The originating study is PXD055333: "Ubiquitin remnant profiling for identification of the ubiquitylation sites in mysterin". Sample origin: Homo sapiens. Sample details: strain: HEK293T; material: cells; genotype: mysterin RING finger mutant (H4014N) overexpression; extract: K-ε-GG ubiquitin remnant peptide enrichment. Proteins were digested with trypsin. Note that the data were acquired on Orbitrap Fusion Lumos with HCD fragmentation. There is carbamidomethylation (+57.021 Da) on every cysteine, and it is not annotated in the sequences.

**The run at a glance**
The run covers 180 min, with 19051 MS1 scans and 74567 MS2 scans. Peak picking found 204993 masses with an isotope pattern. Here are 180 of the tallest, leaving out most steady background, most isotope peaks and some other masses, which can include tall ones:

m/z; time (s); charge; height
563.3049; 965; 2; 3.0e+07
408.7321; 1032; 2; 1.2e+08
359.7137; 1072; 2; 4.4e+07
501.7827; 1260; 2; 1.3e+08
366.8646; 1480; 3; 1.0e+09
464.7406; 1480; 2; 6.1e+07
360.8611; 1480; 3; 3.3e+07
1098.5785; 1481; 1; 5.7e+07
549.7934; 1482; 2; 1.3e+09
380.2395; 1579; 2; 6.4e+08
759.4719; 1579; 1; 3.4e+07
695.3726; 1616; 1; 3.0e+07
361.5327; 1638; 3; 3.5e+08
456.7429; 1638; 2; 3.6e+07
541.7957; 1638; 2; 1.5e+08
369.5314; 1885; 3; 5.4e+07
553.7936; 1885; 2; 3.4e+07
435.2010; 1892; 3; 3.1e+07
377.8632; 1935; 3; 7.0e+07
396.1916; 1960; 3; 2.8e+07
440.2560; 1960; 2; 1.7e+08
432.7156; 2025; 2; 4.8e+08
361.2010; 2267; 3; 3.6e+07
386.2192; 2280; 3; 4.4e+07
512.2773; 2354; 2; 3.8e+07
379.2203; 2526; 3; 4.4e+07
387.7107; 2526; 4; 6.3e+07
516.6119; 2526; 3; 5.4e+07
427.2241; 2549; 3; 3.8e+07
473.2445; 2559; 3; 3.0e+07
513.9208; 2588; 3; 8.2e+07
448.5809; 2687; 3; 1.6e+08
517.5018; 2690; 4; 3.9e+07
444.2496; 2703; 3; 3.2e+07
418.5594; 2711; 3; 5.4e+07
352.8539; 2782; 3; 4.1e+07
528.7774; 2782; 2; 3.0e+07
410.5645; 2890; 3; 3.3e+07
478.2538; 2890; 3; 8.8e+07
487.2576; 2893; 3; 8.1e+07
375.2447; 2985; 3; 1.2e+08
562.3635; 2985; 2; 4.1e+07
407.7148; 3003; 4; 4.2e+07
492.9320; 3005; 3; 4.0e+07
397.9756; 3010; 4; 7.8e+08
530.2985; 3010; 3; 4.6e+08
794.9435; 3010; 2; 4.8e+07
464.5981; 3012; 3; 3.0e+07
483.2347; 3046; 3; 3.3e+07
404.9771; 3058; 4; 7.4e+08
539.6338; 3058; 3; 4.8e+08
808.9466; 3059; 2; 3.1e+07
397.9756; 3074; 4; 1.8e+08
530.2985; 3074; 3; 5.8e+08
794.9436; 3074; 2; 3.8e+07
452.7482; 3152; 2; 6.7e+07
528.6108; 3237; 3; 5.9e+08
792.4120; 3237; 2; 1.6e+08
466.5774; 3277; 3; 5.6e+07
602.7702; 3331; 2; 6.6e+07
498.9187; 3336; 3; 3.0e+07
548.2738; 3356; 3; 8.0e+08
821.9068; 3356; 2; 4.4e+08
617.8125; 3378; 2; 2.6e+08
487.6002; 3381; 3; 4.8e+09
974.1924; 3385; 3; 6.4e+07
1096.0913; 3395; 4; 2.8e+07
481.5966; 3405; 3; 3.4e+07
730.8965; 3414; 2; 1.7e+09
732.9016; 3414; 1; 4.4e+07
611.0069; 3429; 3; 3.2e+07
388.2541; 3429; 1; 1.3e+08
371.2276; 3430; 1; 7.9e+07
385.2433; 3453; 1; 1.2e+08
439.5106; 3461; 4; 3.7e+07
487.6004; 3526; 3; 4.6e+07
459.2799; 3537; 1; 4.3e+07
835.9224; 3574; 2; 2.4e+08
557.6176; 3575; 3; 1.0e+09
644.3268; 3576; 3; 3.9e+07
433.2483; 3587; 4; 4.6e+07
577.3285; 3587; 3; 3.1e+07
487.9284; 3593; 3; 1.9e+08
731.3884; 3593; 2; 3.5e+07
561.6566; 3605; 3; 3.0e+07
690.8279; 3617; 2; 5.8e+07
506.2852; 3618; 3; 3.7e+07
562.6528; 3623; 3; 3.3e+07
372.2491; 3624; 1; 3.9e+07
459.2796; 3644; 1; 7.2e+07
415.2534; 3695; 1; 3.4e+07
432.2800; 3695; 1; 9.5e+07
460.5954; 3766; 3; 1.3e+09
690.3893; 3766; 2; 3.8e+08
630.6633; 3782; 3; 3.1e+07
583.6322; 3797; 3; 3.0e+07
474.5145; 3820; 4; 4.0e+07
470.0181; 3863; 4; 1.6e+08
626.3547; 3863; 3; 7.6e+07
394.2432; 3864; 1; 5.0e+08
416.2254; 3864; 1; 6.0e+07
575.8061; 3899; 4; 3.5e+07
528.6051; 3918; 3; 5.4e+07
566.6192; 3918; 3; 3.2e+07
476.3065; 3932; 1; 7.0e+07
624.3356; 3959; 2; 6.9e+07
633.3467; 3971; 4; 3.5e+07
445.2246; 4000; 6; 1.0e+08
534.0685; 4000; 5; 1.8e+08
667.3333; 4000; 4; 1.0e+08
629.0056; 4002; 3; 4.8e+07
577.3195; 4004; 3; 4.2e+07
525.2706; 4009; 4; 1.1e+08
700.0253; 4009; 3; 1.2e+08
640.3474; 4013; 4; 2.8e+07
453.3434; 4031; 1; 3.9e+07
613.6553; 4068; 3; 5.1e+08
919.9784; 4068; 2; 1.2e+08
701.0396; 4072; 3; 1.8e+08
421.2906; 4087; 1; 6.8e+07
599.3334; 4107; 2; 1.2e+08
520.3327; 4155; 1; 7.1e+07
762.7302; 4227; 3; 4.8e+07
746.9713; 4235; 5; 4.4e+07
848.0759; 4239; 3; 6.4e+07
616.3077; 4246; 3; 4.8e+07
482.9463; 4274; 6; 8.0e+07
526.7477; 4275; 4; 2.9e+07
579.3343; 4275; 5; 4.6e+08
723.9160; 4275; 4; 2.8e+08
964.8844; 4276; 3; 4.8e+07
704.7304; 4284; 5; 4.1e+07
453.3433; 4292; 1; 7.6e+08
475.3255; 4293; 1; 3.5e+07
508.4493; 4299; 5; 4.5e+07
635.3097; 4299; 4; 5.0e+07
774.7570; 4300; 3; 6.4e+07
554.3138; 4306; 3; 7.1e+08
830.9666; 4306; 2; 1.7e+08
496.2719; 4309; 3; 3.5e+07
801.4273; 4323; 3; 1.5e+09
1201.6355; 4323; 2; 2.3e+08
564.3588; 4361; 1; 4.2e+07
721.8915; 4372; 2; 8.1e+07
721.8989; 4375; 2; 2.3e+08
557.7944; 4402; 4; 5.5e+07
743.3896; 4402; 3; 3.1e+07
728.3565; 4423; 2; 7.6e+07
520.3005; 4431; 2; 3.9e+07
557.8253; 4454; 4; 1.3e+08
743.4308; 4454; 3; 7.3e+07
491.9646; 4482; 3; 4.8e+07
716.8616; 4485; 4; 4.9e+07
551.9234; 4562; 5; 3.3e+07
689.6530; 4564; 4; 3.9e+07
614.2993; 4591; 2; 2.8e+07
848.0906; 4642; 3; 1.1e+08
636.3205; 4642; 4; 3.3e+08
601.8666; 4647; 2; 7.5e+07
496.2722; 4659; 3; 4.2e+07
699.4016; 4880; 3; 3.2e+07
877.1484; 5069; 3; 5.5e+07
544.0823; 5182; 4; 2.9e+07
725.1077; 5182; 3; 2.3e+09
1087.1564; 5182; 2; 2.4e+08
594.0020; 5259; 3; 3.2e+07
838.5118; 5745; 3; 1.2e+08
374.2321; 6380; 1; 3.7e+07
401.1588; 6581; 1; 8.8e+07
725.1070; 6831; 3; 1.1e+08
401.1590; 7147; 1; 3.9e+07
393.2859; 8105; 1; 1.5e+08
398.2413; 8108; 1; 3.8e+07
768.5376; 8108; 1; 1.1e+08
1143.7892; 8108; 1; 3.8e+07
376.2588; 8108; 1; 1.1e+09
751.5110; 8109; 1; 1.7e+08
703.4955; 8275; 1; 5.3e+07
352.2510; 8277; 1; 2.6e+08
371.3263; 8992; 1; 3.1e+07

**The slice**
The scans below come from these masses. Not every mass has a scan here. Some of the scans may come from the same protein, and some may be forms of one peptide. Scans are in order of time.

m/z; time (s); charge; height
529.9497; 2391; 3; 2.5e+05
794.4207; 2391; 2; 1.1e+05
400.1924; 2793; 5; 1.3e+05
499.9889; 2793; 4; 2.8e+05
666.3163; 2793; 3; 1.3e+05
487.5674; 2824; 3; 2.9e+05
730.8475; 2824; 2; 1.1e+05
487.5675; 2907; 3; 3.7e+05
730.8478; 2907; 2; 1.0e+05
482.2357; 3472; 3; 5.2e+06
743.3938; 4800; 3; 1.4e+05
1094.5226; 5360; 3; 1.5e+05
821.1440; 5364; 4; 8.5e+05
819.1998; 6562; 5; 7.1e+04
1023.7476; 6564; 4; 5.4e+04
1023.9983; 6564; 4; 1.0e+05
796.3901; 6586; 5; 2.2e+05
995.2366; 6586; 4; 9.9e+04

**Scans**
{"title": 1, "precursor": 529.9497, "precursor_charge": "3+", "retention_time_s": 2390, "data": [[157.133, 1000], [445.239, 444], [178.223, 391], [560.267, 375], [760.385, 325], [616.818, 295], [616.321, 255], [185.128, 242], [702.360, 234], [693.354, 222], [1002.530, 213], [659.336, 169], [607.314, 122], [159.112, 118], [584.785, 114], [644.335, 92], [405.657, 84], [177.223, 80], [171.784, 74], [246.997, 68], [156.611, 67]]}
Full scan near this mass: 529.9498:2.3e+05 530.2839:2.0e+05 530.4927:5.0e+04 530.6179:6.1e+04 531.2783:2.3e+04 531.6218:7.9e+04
Peptide: AITATQK[+114.0429]TVDGPSGK (0.99)
Protein: Glyceraldehyde-3-phosphate dehydrogenase (GAPDH, P04406)
Identified fragments: 445.239 = y5 | 560.267 = y6 | 659.336 = y7 | 760.385 = y8 | 1002.530 = y9 | 616.321 = y11 2+ | 702.360 = y13 2+ | 185.128 = b2 | 607.314 = y11-H2O 2+ | 693.354 = y13-H2O 2+ | 157.133 = a2 | 616.818 = y11 2+ isotope

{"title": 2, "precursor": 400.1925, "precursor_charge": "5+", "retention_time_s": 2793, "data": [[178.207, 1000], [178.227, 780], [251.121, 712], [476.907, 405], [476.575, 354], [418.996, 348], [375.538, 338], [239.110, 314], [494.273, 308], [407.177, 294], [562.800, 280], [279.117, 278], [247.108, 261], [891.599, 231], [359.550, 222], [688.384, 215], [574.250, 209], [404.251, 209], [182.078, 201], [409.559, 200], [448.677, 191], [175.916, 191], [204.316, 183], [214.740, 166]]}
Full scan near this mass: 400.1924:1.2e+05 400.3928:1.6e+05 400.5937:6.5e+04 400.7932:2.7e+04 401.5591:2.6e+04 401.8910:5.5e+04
Peptide: MFQYDSTHGK[+114.0429]FHGTVK (0.90)
Protein: Glyceraldehyde-3-phosphate dehydrogenase (GAPDH, P04406)
Identified fragments: 404.251 = y4 | 688.384 = y6 | 494.273 = y8 2+ | 562.800 = y9 2+ | 375.538 = y9 3+ | 476.575 = y12 3+ | 279.117 = b2 | 407.177 = b3 | 251.121 = a2 | 476.907 = y12 3+ isotope

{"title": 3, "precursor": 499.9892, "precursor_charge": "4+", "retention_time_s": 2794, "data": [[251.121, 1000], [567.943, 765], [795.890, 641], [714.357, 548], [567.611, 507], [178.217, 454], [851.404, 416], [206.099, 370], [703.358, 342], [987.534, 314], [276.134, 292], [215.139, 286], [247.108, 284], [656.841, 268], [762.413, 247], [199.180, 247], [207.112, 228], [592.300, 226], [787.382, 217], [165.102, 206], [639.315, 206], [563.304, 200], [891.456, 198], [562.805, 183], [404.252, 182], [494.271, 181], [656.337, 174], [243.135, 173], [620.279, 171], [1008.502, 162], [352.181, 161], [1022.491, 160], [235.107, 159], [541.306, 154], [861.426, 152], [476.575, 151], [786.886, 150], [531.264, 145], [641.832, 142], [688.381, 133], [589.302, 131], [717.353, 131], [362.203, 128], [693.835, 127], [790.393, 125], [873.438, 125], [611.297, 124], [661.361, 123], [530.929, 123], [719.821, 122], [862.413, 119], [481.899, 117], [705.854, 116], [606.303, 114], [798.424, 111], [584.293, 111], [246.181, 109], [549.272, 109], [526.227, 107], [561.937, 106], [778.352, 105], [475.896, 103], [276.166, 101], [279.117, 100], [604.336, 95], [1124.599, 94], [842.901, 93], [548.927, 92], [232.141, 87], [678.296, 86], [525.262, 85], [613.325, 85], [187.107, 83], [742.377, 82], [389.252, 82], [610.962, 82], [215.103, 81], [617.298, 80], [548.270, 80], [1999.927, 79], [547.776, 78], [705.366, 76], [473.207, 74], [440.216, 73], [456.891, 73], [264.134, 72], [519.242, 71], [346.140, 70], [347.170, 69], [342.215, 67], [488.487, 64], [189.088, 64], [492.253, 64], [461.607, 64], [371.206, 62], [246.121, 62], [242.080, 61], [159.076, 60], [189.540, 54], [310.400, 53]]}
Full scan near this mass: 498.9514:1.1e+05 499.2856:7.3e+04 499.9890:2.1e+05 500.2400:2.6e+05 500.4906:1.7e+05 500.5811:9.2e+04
Same neutral mass as scan 2, at another charge and at about the same time. Shared peaks include scan 2's b2, y4, y6, y8 2+, y9 2+ and y12 3+.
Peptide: MFQYDSTHGK[+114.0429]FHGTVK (0.99)
Protein: Glyceraldehyde-3-phosphate dehydrogenase (GAPDH, P04406)
Identified fragments: 246.181 = y2 | 404.252 = y4 | 541.306 = y5 | 688.381 = y6 | 987.534 = y8 | 494.271 = y8 2+ | 1124.599 = y9 | 562.805 = y9 2+ | 613.325 = y10 2+ | 656.841 = y11 2+ | 714.357 = y12 2+ | 476.575 = y12 3+ | 795.890 = y13 2+ | 530.929 = y13 3+ | 279.117 = b2 | 705.854 = y12-NH3 2+ | 786.886 = y13-H2O 2+ | 787.382 = y13-NH3 2+ | 851.404 = y14-NH3 2+ | 719.821 = b11-H2O 2+ | 251.121 = a2 | 584.293 = internal HGK[+114.0429]F | 531.264 = y13 3+ isotope | 563.304 = y9 2+ isotope

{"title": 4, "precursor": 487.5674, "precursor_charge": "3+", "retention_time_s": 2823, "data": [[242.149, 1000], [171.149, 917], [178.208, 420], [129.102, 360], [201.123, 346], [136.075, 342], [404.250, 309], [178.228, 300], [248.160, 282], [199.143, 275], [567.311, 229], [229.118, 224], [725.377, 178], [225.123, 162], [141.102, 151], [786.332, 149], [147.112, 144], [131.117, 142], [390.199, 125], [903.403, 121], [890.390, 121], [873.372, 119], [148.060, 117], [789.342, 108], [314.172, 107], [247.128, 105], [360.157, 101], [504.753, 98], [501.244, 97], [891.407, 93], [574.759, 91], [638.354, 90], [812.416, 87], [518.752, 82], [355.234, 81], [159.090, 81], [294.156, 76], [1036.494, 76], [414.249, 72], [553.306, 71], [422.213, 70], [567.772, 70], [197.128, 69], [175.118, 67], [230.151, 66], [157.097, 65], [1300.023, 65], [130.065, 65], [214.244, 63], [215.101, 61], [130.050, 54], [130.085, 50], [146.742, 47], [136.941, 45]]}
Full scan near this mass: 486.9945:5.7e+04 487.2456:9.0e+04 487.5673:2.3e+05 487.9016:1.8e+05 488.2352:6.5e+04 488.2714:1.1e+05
Peptide: VVDLMAHM[+15.9949]ASK[+114.0429]E (0.80) or VVDLM[+15.9949]AHMASK[+114.0429]E (0.10)
Too few site-determining ions to place the modification firmly.
Protein: Glyceraldehyde-3-phosphate dehydrogenase (GAPDH, P04406)
Identified fragments (first sequence): 148.060 = y1 | 390.199 = y2 | 903.403 = y7 | 199.143 = b2 | 314.172 = b3 | 130.050 = y1-H2O | 171.149 = a2

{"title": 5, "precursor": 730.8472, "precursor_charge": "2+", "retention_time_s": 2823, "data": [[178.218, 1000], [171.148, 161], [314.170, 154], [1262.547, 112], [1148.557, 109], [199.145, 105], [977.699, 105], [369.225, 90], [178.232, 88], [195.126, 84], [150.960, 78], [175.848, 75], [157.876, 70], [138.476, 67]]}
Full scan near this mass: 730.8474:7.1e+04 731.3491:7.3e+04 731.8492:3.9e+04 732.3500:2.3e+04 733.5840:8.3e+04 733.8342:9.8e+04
Peptide: VVDLMAHM[+15.9949]ASK[+114.0429]E (0.30) or VVDLM[+15.9949]AHMASK[+114.0429]E (0.30)
Too few site-determining ions to place the modification firmly.
Protein: Glyceraldehyde-3-phosphate dehydrogenase (GAPDH, P04406), if the peptide is right
Identified fragments (first sequence): 1262.547 = y10 | 199.145 = b2 | 314.170 = b3 | 171.148 = a2

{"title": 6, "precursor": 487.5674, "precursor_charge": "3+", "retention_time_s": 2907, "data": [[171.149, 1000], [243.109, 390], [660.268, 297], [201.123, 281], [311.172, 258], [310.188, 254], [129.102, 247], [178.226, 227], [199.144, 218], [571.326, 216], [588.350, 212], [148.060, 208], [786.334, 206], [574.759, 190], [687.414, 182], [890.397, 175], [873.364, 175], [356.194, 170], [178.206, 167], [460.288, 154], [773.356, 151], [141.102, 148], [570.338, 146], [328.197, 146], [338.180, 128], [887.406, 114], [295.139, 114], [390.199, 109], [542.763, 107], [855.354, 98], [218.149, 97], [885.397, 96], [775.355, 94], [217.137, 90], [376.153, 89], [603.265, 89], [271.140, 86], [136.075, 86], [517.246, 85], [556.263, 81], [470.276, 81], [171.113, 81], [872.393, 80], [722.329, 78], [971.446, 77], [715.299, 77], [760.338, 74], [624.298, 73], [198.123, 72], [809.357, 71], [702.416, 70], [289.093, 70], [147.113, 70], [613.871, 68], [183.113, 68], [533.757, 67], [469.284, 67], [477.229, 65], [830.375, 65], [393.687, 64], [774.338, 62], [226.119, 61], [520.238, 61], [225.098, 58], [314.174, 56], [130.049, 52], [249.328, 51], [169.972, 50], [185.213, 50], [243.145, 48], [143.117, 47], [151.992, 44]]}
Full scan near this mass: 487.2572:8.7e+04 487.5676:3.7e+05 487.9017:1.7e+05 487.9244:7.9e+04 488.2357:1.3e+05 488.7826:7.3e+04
Peptide: VVDLM[+15.9949]AHMASK[+114.0429]E (0.85) or VVDLMAHM[+15.9949]ASK[+114.0429]E (0.15)
Too few site-determining ions to place the modification firmly.
Protein: Glyceraldehyde-3-phosphate dehydrogenase (GAPDH, P04406)
Identified fragments (first sequence): 148.060 = y1 | 390.199 = y2 | 477.229 = y3 | 887.406 = y7 | 199.144 = b2 | 314.174 = b3 | 130.049 = y1-H2O | 171.149 = a2

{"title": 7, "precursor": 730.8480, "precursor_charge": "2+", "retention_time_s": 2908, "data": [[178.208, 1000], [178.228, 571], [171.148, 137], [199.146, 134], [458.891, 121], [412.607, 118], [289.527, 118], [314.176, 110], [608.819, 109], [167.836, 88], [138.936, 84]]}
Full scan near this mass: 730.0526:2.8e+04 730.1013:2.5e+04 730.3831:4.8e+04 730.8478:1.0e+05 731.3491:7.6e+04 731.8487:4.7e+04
Peptide: VVDLM[+15.9949]AHMASK[+114.0429]E (0.30) or VVDLMAHM[+15.9949]ASK[+114.0429]E (0.30)
Too few site-determining ions to place the modification firmly.
Protein: Glyceraldehyde-3-phosphate dehydrogenase (GAPDH, P04406), if the peptide is right
Identified fragments (first sequence): 199.146 = b2 | 314.176 = b3 | 171.148 = a2

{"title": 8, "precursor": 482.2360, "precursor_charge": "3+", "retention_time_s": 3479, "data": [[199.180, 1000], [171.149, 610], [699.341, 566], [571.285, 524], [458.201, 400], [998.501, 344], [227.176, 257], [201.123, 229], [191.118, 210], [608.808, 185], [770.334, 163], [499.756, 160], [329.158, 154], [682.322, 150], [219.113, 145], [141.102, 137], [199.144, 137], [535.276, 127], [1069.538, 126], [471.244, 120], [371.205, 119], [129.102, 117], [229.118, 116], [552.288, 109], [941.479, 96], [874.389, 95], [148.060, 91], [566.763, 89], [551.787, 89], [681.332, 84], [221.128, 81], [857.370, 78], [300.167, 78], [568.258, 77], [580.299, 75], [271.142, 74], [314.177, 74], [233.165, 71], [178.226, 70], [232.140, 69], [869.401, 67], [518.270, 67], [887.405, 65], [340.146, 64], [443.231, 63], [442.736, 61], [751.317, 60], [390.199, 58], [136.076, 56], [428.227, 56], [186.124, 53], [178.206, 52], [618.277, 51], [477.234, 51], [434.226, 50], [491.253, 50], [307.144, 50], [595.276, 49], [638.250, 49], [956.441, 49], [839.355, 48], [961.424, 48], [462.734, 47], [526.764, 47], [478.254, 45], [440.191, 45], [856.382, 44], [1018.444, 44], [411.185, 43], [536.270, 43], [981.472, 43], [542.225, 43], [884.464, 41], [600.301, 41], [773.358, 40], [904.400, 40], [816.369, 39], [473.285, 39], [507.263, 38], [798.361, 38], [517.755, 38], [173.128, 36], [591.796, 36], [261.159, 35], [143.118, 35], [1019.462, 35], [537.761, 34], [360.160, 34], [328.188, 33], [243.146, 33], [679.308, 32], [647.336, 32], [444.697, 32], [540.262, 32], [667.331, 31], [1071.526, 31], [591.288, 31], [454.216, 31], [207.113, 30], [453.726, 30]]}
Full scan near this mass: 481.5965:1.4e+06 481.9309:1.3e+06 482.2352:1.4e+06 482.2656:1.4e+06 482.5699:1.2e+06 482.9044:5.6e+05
Against scan 6, this peptide measures about 15.99 Da lighter. Shared peaks include that scan's b2, y1, y2, y3 and y7.
Peptide: VVDLMAHMASK[+114.0429]E (0.90)
Protein: Glyceraldehyde-3-phosphate dehydrogenase (GAPDH, P04406)
Identified fragments: 148.060 = y1 | 390.199 = y2 | 477.234 = y3 | 679.308 = y5 | 816.369 = y6 | 887.405 = y7 | 1018.444 = y8 | 199.144 = b2 | 798.361 = y6-H2O | 869.401 = y7-H2O | 171.149 = a2

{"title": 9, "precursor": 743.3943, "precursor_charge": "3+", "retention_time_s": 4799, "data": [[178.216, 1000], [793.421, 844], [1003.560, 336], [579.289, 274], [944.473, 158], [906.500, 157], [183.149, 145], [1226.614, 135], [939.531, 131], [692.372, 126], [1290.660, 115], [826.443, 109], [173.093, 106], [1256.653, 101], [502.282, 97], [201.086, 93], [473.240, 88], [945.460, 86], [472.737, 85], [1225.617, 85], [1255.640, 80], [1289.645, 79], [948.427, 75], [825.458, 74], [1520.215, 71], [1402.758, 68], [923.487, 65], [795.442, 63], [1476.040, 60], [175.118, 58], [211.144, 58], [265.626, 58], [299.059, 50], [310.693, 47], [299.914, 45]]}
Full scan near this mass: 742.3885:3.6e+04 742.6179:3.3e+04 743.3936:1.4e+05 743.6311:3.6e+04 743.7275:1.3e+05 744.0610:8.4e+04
Peptide: AENGK[+114.0429]LVIN[+0.9840]GNPITIFQER (0.75) or AENGK[+114.0429]LVINGN[+0.9840]PITIFQER (0.15)
Protein: Glyceraldehyde-3-phosphate dehydrogenase (GAPDH, P04406)
Identified fragments (first sequence): 175.118 = y1 | 579.289 = y4 | 692.372 = y5 | 793.421 = y6 | 906.500 = y7 | 1003.560 = y8 | 502.282 = y8 2+ | 1289.645 = y11 | 201.086 = b2 | 826.443 = b7 | 939.531 = b8 | 1225.617 = b11 | 825.458 = b15 2+ | 173.093 = a2 | 183.149 = internal PI-CO | 211.144 = internal PI

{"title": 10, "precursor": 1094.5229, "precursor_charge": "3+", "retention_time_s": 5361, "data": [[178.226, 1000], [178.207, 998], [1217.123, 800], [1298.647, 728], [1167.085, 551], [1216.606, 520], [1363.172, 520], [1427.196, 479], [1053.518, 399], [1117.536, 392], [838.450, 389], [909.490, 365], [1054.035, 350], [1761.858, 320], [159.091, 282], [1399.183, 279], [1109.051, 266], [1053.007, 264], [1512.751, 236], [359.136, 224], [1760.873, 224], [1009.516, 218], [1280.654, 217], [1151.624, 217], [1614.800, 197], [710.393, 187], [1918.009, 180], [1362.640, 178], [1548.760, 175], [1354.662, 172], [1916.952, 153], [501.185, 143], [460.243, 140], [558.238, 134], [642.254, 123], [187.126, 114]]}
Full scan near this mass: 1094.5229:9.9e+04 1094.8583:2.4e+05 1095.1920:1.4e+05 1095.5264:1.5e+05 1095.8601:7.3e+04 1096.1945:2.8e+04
Peptide: WGDAGAEYVVESTGVFTTMEK[+114.0429]AGAHLQGGAK (0.99)
Protein: Glyceraldehyde-3-phosphate dehydrogenase (GAPDH, P04406)
Identified fragments: 460.243 = y5 | 710.393 = y7 | 838.450 = y9 | 909.490 = y10 | 1151.624 = y11 | 1280.654 = y12 | 1512.751 = y14 | 1760.873 = y16 | 1916.952 = y18 | 1009.516 = y19 2+ | 1053.007 = y20 2+ | 1117.536 = y21 2+ | 1167.085 = y22 2+ | 1216.606 = y23 2+ | 359.136 = b3 | 558.238 = b6 | 1109.051 = y21-NH3 2+ | 159.091 = immonium W

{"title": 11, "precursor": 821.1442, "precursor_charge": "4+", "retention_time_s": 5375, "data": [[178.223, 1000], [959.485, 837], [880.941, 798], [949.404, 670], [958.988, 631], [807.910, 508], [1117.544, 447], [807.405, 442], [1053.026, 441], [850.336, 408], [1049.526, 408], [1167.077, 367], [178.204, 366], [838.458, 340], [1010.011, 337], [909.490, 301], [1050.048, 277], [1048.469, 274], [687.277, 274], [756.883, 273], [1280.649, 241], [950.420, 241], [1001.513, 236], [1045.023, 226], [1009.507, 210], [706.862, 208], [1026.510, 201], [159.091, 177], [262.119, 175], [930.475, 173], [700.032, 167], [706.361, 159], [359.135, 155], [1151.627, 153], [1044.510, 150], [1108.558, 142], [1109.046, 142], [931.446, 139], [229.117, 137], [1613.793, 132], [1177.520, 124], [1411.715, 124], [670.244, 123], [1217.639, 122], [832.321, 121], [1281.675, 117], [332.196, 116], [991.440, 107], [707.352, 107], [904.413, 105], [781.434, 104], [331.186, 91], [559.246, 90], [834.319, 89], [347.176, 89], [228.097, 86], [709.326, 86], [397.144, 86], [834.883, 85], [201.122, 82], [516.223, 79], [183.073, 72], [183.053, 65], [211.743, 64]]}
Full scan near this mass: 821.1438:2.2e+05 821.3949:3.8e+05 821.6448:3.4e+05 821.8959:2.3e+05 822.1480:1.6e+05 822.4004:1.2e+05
The same neutral mass as scan 10, at another charge and at about the same time. Recurring here: that scan's b3, y9, y10, y11, y19 2+, y20 2+, y21 2+ and y22 2+.
Peptide: WGDAGAEYVVESTGVFTTMEK[+114.0429]AGAHLQGGAK (0.99)
Protein: Glyceraldehyde-3-phosphate dehydrogenase (GAPDH, P04406)
Identified fragments: 332.196 = y4 | 781.434 = y8 | 838.458 = y9 | 909.490 = y10 | 1151.627 = y11 | 1411.715 = y13 | 706.361 = y13 2+ | 756.883 = y14 2+ | 1613.793 = y15 | 807.405 = y15 2+ | 880.941 = y16 2+ | 930.475 = y17 2+ | 958.988 = y18 2+ | 1009.507 = y19 2+ | 1053.026 = y20 2+ | 1117.544 = y21 2+ | 1167.077 = y22 2+ | 359.135 = b3 | 687.277 = b7 | 850.336 = b8 | 949.404 = b9 | 1048.469 = b10 | 1177.520 = b11 | 201.122 = y2-NH3 | 1044.510 = y20-NH3 2+ | 1108.558 = y21-H2O 2+ | 1109.046 = y21-NH3 2+ | 832.321 = b8-H2O | 229.117 = internal VE | 159.091 = immonium W | 706.862 = y13 2+ isotope | 807.910 = y15 2+ isotope | 959.485 = y18 2+ isotope | 1010.011 = y19 2+ isotope

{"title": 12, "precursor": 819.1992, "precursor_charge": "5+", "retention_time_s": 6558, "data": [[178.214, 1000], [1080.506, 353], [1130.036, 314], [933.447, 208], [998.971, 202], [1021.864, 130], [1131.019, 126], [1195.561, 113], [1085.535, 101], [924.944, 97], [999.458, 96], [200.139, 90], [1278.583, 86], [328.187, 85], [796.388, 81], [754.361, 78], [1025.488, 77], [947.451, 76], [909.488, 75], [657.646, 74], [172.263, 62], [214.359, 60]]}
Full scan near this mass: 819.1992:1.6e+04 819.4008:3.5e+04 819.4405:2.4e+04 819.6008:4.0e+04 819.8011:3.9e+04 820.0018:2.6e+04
Peptide: VDIVAINDPFIDLNYMVYMFQYDSTHGK[+114.0429]FHGTVK (0.35) or VDIVAINDPFIDLNYMVYMFQYDSTHGKFHGTVK[+114.0429] (0.25)
Too few site-determining ions to place the modification firmly.
Protein: Glyceraldehyde-3-phosphate dehydrogenase (GAPDH, P04406), if the peptide is right
Identified fragments (first sequence): 933.447 = y15 2+ | 998.971 = y16 2+ | 1080.506 = y17 2+ | 1130.036 = y18 2+ | 1195.561 = y19 2+ | 328.187 = b3 | 924.944 = y15-NH3 2+

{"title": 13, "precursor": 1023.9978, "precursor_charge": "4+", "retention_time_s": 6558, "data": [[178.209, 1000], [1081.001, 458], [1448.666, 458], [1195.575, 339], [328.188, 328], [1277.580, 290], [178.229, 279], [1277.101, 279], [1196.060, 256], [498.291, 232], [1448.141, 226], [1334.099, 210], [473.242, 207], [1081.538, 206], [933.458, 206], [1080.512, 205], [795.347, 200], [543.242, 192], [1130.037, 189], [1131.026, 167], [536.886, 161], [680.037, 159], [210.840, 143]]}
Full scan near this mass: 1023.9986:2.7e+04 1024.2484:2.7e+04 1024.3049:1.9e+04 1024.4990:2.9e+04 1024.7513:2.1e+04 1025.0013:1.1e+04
Peptide: VDIVAINDPFIDLNYMVYMFQYDSTHGK[+114.0429]FHGTVK with an M+1 precursor (0.70) or VDIVAINDPFIDLNYMVYMFQYDSTHGKFHGTVK[+114.0429] with an M+1 precursor (0.15)
Too few site-determining ions to place the modification firmly.
Protein: Glyceraldehyde-3-phosphate dehydrogenase (GAPDH, P04406)
Identified fragments (first sequence): 933.458 = y15 2+ | 1080.512 = y17 2+ | 1130.037 = y18 2+ | 1195.575 = y19 2+ | 1277.101 = y20 2+ | 1334.099 = y21 2+ | 1448.141 = y23 2+ | 328.188 = b3 | 498.291 = b5 | 473.242 = internal DPFI

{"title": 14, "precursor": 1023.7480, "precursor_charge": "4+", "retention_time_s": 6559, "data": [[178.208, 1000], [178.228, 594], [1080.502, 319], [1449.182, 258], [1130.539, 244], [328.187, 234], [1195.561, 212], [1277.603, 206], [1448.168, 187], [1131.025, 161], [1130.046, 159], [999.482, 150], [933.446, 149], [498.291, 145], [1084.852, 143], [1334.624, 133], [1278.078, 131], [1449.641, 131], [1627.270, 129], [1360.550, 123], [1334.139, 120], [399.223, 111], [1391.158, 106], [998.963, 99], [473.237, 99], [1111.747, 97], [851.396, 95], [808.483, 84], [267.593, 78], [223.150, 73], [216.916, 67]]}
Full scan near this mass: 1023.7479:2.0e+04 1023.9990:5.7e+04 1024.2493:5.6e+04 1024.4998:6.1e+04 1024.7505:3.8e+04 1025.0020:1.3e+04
Peptide: VDIVAINDPFIDLNYMVYMFQYDSTHGK[+114.0429]FHGTVK (0.60) or VDIVAINDPFIDLNYMVYMFQYDSTHGKFHGTVK[+114.0429] (0.30)
Too few site-determining ions to place the modification firmly.
Protein: Glyceraldehyde-3-phosphate dehydrogenase (GAPDH, P04406)
Identified fragments (first sequence): 933.446 = y15 2+ | 998.963 = y16 2+ | 1080.502 = y17 2+ | 1130.046 = y18 2+ | 1195.561 = y19 2+ | 1448.168 = y23 2+ | 1084.852 = y26 3+ | 328.187 = b3 | 498.291 = b5 | 851.396 = y14-NH3 2+ | 399.223 = internal DIVA | 473.237 = internal DPFI | 1130.539 = y18 2+ isotope

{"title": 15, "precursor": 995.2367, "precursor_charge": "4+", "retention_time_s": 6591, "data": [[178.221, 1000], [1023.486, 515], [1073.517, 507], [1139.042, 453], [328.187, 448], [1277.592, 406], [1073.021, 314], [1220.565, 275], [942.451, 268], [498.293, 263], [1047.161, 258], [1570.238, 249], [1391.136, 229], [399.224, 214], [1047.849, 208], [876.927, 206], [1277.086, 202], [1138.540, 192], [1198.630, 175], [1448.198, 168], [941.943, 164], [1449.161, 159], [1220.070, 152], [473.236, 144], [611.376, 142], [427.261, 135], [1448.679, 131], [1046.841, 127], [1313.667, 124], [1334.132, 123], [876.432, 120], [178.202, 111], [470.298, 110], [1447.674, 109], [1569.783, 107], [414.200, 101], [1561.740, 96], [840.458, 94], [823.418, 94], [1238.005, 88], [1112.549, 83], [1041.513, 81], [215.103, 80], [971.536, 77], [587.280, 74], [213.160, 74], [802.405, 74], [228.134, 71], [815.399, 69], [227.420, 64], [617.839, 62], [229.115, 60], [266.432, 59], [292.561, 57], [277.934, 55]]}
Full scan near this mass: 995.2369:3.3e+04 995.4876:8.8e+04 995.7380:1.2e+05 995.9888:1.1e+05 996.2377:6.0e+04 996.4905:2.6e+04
Peptide: VDIVAINDPFIDLNYMVYMFQYDSTHGKFHGTVK (0.99)
Protein: Glyceraldehyde-3-phosphate dehydrogenase (GAPDH, P04406)
Identified fragments: 1198.630 = y11 | 1313.667 = y12 | 876.432 = y15 2+ | 941.943 = y16 2+ | 1023.486 = y17 2+ | 1073.021 = y18 2+ | 1138.540 = y19 2+ | 1220.070 = y20 2+ | 1277.086 = y21 2+ | 1391.136 = y23 2+ | 1447.674 = y24 2+ | 1046.841 = y26 3+ | 215.103 = b2 | 328.187 = b3 | 427.261 = b4 | 498.293 = b5 | 611.376 = b6 | 840.458 = b8 | 823.418 = b8-NH3 | 470.298 = a5 | 399.224 = internal DIVA | 414.200 = internal AIND | 876.927 = y15 2+ isotope | 942.451 = y16 2+ isotope | 1073.517 = y18 2+ isotope | 1139.042 = y19 2+ isotope | 1220.565 = y20 2+ isotope | 1277.592 = y21 2+ isotope

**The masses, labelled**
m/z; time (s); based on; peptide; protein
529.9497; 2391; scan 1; AITATQK[+114.0429]TVDGPSGK; GAPDH
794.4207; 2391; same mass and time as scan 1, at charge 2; AITATQK[+114.0429]TVDGPSGK; GAPDH
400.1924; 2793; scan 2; MFQYDSTHGK[+114.0429]FHGTVK; GAPDH
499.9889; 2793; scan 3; MFQYDSTHGK[+114.0429]FHGTVK; GAPDH
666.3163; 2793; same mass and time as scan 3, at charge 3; MFQYDSTHGK[+114.0429]FHGTVK; GAPDH
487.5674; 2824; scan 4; VVDLMAHM[+15.9949]ASK[+114.0429]E (site uncertain); GAPDH
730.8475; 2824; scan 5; VVDLMAHM[+15.9949]ASK[+114.0429]E (only a guess); GAPDH, if the peptide is right
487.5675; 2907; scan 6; VVDLM[+15.9949]AHMASK[+114.0429]E (site uncertain); GAPDH
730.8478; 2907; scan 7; VVDLM[+15.9949]AHMASK[+114.0429]E (only a guess); GAPDH, if the peptide is right
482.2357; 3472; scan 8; VVDLMAHMASK[+114.0429]E; GAPDH
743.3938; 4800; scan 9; AENGK[+114.0429]LVIN[+0.9840]GNPITIFQER (uncertain); GAPDH
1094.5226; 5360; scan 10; WGDAGAEYVVESTGVFTTMEK[+114.0429]AGAHLQGGAK; GAPDH
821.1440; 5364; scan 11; WGDAGAEYVVESTGVFTTMEK[+114.0429]AGAHLQGGAK; GAPDH
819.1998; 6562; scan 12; VDIVAINDPFIDLNYMVYMFQYDSTHGK[+114.0429]FHGTVK (only a guess); GAPDH, if the peptide is right
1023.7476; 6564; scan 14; VDIVAINDPFIDLNYMVYMFQYDSTHGK[+114.0429]FHGTVK (site uncertain); GAPDH
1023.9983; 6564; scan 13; VDIVAINDPFIDLNYMVYMFQYDSTHGK[+114.0429]FHGTVK with an M+1 precursor (site uncertain); GAPDH
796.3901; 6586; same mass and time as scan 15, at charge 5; VDIVAINDPFIDLNYMVYMFQYDSTHGKFHGTVK; GAPDH
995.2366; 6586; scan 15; VDIVAINDPFIDLNYMVYMFQYDSTHGKFHGTVK; GAPDH

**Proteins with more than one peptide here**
- Scans 1, 2, 3, 4, 6, 8, 9, 10, 11, 13, 14 and 15: 6 peptides of Glyceraldehyde-3-phosphate dehydrogenase (GAPDH, P04406). These scans cover residues 28-80, 87-117, 180-194 and 324-335 of its 335 residues. Scans 5, 7 and 12 may belong here too.